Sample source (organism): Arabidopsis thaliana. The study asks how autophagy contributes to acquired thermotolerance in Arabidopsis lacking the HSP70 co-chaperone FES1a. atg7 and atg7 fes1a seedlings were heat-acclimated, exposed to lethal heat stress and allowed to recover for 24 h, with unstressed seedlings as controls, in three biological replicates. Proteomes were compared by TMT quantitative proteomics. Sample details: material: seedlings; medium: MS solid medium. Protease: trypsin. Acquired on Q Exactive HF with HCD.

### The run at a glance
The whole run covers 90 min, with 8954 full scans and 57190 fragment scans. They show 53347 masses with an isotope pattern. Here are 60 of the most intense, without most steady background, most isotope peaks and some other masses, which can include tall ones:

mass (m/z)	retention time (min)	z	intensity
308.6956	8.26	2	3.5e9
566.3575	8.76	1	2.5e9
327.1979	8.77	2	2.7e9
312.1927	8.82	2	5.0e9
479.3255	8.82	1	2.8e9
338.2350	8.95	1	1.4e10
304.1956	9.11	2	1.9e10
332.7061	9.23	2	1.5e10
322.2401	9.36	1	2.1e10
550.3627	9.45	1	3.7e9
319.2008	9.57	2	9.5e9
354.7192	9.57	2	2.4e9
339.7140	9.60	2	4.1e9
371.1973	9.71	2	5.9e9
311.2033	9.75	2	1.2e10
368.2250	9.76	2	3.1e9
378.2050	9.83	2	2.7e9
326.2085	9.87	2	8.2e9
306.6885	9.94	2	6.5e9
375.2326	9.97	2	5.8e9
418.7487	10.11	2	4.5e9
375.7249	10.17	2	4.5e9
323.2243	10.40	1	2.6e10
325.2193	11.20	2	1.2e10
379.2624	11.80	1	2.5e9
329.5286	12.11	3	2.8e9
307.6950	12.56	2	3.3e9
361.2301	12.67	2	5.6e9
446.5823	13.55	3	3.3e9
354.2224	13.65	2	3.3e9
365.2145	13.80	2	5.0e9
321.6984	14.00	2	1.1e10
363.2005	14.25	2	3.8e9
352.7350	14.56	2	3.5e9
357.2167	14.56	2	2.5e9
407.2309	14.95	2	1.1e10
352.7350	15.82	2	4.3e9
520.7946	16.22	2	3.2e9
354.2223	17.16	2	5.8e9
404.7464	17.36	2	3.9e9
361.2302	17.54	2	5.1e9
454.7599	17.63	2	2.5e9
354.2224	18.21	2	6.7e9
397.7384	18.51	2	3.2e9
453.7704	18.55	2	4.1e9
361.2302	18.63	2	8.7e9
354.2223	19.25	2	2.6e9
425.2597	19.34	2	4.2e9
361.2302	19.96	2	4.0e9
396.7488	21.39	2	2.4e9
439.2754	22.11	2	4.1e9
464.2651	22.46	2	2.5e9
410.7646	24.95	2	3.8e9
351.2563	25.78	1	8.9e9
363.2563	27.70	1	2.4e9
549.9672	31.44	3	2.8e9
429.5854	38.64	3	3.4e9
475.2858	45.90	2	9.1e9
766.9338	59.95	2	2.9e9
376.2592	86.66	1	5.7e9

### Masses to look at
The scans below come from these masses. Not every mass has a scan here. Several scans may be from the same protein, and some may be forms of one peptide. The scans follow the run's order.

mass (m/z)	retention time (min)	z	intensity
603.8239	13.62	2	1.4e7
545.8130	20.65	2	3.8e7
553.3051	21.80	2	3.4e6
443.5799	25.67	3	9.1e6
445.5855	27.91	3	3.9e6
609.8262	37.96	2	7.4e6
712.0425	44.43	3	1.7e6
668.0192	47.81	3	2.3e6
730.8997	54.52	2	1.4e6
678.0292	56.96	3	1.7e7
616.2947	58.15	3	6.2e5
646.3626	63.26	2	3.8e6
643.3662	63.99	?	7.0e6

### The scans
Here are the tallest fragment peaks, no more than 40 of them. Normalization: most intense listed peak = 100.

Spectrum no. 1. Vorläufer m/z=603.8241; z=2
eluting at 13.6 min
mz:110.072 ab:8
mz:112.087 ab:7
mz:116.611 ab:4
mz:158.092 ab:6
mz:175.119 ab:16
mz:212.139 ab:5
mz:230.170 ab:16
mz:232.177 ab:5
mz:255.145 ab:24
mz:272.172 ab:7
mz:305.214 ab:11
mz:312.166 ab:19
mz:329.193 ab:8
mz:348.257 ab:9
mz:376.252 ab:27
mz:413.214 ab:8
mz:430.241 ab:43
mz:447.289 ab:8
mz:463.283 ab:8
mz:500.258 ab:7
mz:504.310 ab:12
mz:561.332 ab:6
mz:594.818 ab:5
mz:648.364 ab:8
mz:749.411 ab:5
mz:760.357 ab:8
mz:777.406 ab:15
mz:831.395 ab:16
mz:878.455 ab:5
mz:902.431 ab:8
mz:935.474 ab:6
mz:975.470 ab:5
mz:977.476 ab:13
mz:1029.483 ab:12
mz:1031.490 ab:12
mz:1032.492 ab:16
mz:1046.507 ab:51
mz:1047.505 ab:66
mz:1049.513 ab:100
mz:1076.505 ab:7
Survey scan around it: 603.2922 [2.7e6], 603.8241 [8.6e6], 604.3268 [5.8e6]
Peak identities: 175.119 is y1; 272.172 is y2; 329.193 is y3; 430.241 is y4; 760.357 is y8; 831.395 is y9; 376.252 is b1; 447.289 is b2; 504.310 is b3; 561.332 is b4; 648.364 is b5; 777.406 is b6; 878.455 is b7; 935.474 is b8; 158.092 is y1-NH3; 255.145 is y2-NH3; 312.166 is y3-NH3; 413.214 is y4-NH3; 348.257 is a1; 749.411 is a6; 594.818 is p-H2O++; 112.087 is immonium R-NH3; 305.214 is tag ion
Top candidate: (tmtpro)-AAGGSETGPR
Match confidence: 0.99
Source protein: Dormancy-associated protein homolog 3 (At1g56220, Q8LD26)

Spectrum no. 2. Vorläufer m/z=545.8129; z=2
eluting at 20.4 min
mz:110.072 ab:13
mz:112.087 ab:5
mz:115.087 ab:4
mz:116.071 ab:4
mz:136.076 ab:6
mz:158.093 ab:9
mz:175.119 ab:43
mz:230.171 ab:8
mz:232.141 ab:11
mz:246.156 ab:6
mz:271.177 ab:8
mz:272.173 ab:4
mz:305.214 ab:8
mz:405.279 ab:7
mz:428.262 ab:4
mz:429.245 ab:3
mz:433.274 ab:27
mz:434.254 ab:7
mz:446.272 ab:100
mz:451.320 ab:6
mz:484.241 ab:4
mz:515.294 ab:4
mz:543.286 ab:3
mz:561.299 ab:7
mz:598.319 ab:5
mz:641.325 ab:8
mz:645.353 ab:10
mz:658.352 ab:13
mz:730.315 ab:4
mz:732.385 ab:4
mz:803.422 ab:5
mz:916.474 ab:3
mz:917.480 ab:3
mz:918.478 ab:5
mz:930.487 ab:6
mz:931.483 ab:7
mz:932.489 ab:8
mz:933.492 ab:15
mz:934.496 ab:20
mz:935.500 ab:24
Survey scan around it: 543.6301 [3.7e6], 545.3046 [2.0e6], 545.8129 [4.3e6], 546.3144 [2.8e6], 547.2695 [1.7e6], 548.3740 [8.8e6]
Peak identities: 175.119 is y1; 446.272 is y4; 561.299 is y5; 658.352 is y6; 433.274 is b1; 645.353 is b3; 732.385 is b4; 803.422 is b5; 158.093 is y1-NH3; 271.177 is y2-NH3; 428.262 is y4-H2O; 429.245 is y4-NH3; 543.286 is y5-H2O; 641.325 is y6-NH3; 405.279 is a1; 484.241 is internal PN(deam)SAI; 112.087 is immonium R-NH3; 305.214 is tag ion
Top candidate: (tmtpro)-QPN(deam)SAIR
Match confidence: 0.99
Source protein: Small ribosomal subunit protein uS12z (RPS23A, Q9SF35) (or a close relative)

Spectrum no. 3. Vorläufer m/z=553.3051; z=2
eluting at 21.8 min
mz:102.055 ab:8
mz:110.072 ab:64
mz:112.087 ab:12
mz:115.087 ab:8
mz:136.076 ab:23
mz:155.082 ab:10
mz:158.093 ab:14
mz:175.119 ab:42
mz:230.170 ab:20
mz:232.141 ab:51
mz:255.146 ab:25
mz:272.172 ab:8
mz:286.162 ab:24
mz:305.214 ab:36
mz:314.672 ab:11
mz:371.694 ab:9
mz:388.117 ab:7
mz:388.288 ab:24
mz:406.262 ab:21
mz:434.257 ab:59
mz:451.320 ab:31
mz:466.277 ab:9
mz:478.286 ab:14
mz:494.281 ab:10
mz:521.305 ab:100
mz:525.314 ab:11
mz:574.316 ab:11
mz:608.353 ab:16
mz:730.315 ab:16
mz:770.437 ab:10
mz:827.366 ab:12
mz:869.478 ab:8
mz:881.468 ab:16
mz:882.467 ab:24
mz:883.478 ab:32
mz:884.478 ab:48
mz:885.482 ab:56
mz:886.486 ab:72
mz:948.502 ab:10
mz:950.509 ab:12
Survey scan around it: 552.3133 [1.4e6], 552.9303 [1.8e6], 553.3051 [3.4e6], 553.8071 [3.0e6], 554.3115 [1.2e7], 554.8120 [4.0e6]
Peak identities: 175.119 is y1; 272.172 is y2; 525.314 is y5; 434.257 is b1; 158.093 is y1-NH3; 255.146 is y2-NH3; 608.353 is y6-CH4SO; 574.316 is b3-CH4SO; 770.437 is b5-CH4SO; 406.262 is a1; 521.305 is p-CH4SO++; 102.055 is immonium E; 112.087 is immonium R-NH3; 305.214 is tag ion
Top candidate: (tmtpro)-EM(ox)GPVPR
Match confidence: 0.99
Source protein: Acetate/butyrate--CoA ligase AAE7, peroxisomal (AAE7, Q8VZF1)

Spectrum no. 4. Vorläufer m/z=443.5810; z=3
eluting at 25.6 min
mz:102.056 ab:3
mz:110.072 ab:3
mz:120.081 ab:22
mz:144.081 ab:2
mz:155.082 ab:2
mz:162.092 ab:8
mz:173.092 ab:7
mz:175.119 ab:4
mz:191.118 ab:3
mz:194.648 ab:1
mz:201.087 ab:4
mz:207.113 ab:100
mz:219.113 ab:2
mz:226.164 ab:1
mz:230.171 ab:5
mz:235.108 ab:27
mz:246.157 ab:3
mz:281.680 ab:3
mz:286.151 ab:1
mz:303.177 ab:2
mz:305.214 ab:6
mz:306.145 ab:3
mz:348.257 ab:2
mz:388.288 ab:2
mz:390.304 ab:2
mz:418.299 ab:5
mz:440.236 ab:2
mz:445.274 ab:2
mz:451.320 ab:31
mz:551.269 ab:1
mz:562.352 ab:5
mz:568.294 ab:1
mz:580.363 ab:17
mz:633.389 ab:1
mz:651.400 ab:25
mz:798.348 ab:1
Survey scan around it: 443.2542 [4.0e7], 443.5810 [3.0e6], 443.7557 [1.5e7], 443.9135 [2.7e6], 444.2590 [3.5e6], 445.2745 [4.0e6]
Peak identities: 175.119 is y1; 303.177 is y2; 440.236 is y3; 568.294 is y4; 798.348 is y6; 418.299 is b1; 286.151 is y2-NH3; 551.269 is y4-NH3; 390.304 is a1; 110.072 is immonium H; 305.214 is tag ion
Top candidate: (tmtpro)-IIDDQHQR
Match confidence: 0.90
Source protein: Nuclear pore complex protein NUP88 (NUP88, Q9FFK6)

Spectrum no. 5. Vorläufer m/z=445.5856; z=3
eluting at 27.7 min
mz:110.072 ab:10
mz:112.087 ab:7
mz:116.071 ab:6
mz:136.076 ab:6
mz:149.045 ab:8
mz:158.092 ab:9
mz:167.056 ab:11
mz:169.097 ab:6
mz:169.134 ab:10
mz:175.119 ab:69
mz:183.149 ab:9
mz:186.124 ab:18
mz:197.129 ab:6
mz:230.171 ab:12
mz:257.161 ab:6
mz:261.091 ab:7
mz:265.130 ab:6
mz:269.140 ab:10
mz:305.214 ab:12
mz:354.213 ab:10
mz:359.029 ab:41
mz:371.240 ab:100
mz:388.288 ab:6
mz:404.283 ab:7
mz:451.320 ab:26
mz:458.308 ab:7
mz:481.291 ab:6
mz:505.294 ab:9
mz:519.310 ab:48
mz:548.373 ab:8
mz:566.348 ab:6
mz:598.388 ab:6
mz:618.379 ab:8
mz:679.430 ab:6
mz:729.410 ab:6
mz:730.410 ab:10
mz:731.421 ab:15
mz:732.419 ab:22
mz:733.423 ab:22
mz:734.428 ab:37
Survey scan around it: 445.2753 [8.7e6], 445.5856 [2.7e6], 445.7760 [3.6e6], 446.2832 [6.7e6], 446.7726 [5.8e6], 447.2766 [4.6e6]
Peak identities: 451.320 is y1; 548.373 is y2; 481.291 is y5++; 261.091 is b2; 112.087 is immonium R-NH3; 305.214 is tag ion
Top candidate: (ac)-AM(ox)IEQRPK(tmtpro)
Match confidence: 0.90
Source protein: Pyruvate kinase (AXX17_At5g55530, A0A178UH02)

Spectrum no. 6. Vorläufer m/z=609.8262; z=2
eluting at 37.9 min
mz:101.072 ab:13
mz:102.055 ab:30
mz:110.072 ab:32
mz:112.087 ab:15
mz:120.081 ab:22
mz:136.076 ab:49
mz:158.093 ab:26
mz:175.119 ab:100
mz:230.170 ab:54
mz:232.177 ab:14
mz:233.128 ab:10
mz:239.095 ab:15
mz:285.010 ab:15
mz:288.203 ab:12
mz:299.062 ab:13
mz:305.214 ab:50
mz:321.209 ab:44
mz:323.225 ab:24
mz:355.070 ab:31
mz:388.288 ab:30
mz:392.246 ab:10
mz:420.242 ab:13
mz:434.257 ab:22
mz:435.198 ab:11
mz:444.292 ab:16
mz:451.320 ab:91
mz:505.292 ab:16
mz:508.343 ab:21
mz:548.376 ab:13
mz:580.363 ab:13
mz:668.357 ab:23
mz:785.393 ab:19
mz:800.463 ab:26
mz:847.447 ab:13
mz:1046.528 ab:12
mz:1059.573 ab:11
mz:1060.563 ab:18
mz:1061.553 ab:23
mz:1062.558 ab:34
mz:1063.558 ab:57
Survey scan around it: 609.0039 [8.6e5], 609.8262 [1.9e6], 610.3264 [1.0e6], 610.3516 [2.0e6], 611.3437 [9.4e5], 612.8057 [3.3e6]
Peak identities: no assignments
Top candidate: none found

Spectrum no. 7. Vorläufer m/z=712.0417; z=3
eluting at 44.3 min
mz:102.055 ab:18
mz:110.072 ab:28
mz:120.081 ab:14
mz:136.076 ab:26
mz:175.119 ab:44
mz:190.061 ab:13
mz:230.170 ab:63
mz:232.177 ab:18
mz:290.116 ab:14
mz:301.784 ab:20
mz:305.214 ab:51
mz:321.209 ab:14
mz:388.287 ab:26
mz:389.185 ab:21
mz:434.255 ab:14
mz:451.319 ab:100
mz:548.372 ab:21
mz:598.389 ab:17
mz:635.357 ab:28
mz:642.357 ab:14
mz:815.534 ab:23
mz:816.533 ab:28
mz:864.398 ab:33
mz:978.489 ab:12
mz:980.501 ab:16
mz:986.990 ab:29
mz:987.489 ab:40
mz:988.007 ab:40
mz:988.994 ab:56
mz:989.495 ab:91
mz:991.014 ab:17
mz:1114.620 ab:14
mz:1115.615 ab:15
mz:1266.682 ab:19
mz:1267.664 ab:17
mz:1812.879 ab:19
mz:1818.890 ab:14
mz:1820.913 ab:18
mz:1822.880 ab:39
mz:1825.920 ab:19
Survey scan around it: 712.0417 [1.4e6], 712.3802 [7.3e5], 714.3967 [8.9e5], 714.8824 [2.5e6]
Peak identities: 451.319 is y1; 598.389 is y2; 635.357 is y8++; 864.398 is b5; 102.055 is immonium E; 120.081 is immonium F; 305.214 is tag ion
Top candidate: (tmtpro)-NENSDVSRAEEFK(tmtpro) as its M+1 isotope
Match confidence: 0.65
Also possible: another sequence or form (prob. 0.35)
Source protein: Serine/threonine-protein phosphatase 5 (PAPP5, Q84XU2), if the peptide is right

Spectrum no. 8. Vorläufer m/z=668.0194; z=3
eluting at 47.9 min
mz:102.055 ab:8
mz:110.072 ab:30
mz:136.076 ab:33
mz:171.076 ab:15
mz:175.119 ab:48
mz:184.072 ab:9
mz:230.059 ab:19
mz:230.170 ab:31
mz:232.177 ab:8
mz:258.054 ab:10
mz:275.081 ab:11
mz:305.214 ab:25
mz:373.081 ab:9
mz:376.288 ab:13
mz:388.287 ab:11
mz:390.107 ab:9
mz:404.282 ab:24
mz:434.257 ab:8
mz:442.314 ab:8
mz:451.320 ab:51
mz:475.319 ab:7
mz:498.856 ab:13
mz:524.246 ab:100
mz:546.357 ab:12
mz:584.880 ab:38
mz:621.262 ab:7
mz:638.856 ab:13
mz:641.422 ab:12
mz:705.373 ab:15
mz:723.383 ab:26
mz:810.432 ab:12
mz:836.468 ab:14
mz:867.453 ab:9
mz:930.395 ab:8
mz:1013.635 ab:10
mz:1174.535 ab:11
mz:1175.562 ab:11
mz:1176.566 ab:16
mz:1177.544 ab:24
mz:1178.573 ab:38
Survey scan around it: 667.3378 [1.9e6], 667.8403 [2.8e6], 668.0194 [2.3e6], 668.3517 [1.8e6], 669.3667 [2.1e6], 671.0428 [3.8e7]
Peak identities: 451.320 is y1; 442.314 is y2++; 498.856 is y3++; 584.880 is y5++; 641.422 is y6++; 275.081 is b2; 390.107 is b3; 258.054 is b2-NH3; 373.081 is b3-NH3; 305.214 is tag ion
Top candidate: C(cam)NDDDTIGDLK(tmtpro)K(tmtpro)
Match confidence: 0.99
Source protein: Ubiquitin-like protein 5 (UBL5, Q9FGZ9)

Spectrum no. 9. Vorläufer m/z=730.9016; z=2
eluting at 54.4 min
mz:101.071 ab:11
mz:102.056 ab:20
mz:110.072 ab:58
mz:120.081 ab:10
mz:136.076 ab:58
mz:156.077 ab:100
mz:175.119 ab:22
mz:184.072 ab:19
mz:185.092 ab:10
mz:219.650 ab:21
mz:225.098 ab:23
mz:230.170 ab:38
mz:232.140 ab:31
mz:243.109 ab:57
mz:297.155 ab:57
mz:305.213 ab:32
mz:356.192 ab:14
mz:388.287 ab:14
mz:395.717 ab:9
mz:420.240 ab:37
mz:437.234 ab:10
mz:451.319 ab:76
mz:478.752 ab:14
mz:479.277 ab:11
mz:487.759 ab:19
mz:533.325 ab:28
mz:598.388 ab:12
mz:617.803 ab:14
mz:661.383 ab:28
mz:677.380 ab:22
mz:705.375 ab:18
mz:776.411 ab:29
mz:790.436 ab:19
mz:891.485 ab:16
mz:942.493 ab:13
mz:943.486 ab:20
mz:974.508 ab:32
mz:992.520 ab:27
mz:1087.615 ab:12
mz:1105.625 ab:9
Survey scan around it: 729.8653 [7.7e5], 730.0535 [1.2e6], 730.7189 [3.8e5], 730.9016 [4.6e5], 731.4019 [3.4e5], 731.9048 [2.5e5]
Peak identities: 156.077 is y1; 243.109 is y2; 356.192 is y3; 420.240 is b1; 533.325 is b2; 661.383 is b3; 790.436 is b4; 891.485 is b5; 992.520 is b6; 225.098 is y2-H2O; 974.508 is b6-H2O; 101.071 is immonium Q; 102.056 is immonium E; 110.072 is immonium H; 305.213 is tag ion
Top candidate: (tmtpro)-DIQETTILSH
Match confidence: 0.99
Source protein: Sugar transport protein 3 (STP3, Q8L7R8)

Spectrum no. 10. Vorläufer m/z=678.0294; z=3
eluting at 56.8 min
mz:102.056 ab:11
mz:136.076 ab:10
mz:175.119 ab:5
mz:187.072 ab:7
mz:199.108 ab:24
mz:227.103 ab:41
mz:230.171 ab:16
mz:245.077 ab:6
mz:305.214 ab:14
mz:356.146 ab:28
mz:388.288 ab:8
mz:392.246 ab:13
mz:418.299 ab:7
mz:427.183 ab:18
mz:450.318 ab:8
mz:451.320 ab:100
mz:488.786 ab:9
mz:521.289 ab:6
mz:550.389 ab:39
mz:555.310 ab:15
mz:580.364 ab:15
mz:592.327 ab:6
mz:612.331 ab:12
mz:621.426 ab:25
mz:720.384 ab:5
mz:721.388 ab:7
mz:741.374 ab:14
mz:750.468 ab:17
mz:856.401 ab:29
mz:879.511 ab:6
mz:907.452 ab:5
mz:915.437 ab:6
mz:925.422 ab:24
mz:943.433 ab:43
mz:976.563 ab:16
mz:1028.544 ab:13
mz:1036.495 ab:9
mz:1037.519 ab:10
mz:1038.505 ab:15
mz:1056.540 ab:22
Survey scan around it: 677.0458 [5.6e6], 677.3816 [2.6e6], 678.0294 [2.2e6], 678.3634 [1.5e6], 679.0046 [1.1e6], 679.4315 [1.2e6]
Peak identities: 451.320 is y1; 550.389 is y2; 621.426 is y3; 750.468 is y4; 879.511 is y5; 976.563 is y6; 488.786 is y6++; 392.246 is b1; 555.310 is b2; 612.331 is b3; 741.374 is b4; 856.401 is b5; 943.433 is b6; 925.422 is b6-H2O; 1038.505 is b7-H2O; 915.437 is a6; 187.072 is internal GE; 199.108 is internal PE-CO; 227.103 is internal PE; 245.077 is internal ED; 356.146 is internal PEE; 427.183 is internal PEEA; 102.056 is immonium E; 136.076 is immonium Y; 305.214 is tag ion
Top candidate: (tmtpro)-SYGEDSLPEEAVK(tmtpro)
Match confidence: 0.99
Source protein: Dormancy-associated protein homolog 3 (At1g56220, Q8LD26)

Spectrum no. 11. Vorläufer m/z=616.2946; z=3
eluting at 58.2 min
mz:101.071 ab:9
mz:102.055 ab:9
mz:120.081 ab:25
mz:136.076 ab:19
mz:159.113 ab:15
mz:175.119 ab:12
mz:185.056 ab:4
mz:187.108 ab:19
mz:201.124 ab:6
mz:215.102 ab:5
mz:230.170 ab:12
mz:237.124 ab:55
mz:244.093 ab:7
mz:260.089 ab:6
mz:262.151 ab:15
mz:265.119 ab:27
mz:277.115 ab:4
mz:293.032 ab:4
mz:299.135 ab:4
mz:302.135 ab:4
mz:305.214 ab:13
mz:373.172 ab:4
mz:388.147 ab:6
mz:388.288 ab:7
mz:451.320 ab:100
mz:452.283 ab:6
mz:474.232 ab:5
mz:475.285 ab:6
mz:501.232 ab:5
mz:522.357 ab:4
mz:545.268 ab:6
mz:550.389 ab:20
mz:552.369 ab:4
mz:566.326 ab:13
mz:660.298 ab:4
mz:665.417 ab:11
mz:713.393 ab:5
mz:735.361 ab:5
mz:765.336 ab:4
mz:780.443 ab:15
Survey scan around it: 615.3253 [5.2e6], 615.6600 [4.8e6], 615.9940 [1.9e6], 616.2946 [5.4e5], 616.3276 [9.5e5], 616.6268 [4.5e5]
Peak identities: 175.119 is y1; 262.151 is y2; 474.232 is y4; 545.268 is y5; 660.298 is y6; 452.283 is b1; 566.326 is b2; 713.393 is b3; 102.055 is immonium E; 120.081 is immonium F; 305.214 is tag ion
Top candidate: (tmtpro)-FNFNETEDAPDSR as its M+1 isotope
Match confidence: 0.98
Source protein: Nuclear pore complex protein NUP88 (NUP88, Q9FFK6)

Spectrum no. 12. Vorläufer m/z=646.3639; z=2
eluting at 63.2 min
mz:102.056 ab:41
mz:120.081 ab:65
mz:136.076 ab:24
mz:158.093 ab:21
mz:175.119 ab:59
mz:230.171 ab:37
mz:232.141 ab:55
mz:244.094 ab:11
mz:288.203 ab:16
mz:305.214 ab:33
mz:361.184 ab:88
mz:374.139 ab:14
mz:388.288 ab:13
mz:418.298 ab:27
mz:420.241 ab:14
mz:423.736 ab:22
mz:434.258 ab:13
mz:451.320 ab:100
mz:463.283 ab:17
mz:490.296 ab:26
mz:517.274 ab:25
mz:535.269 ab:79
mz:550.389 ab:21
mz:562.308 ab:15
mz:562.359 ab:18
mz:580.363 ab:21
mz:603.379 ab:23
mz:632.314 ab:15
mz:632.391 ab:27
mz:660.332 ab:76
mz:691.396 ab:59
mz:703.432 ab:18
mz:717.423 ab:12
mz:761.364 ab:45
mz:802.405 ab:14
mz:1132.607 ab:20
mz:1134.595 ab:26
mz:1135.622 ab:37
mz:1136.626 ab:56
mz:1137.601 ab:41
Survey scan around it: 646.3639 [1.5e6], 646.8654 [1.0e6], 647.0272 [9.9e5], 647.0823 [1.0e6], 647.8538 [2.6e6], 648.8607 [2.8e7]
Peak identities: 175.119 is y1; 232.141 is y2; 361.184 is y3; 660.332 is y6; 418.298 is b1; 632.391 is b3; 703.432 is b4; 158.093 is y1-NH3; 102.056 is immonium E; 305.214 is tag ion
Top candidate: (tmtpro)-LVDALDEGR
Match confidence: 0.99
Source protein: O-fucosyltransferase 35 (OFUT35, Q94BY4)

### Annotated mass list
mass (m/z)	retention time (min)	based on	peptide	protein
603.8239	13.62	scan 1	(tmtpro)-AAGGSETGPR	At1g56220
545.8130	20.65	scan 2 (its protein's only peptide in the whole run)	(tmtpro)-QPN(deam)SAIR	RPS23A (or a close relative) (rests on one peptide)
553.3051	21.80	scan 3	(tmtpro)-EM(ox)GPVPR	AAE7
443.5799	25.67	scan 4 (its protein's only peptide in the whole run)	(tmtpro)-IIDDQHQR	NUP88 (rests on one peptide)
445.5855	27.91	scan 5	(ac)-AM(ox)IEQRPK(tmtpro)	Pyruvate kinase (A0A178UH02)
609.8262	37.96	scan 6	no label	-
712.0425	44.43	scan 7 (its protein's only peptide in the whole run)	(tmtpro)-NENSDVSRAEEFK(tmtpro) as its M+1 isotope (uncertain)	PAPP5, if the peptide is right (rests on one peptide)
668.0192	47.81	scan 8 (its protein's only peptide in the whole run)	C(cam)NDDDTIGDLK(tmtpro)K(tmtpro)	UBL5 (rests on one peptide)
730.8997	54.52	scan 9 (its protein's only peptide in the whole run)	(tmtpro)-DIQETTILSH	STP3 (rests on one peptide)
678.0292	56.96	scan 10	(tmtpro)-SYGEDSLPEEAVK(tmtpro)	At1g56220
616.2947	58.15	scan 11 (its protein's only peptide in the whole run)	(tmtpro)-FNFNETEDAPDSR as its M+1 isotope	NUP88 (rests on one peptide)
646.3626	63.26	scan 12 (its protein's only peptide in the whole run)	(tmtpro)-LVDALDEGR	OFUT35 (rests on one peptide)
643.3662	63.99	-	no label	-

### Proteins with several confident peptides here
- Scans 1 and 10: 2 peptides of Dormancy-associated protein homolog 3 (At1g56220, Q8LD26). These scans cover residues 48-60 and 120-129 of its 137 residues.
- Scans 4 and 11: 2 peptides of Nuclear pore complex protein NUP88 (NUP88, Q9FFK6). These scans cover residues 3-15 and 652-659 of its 810 residues.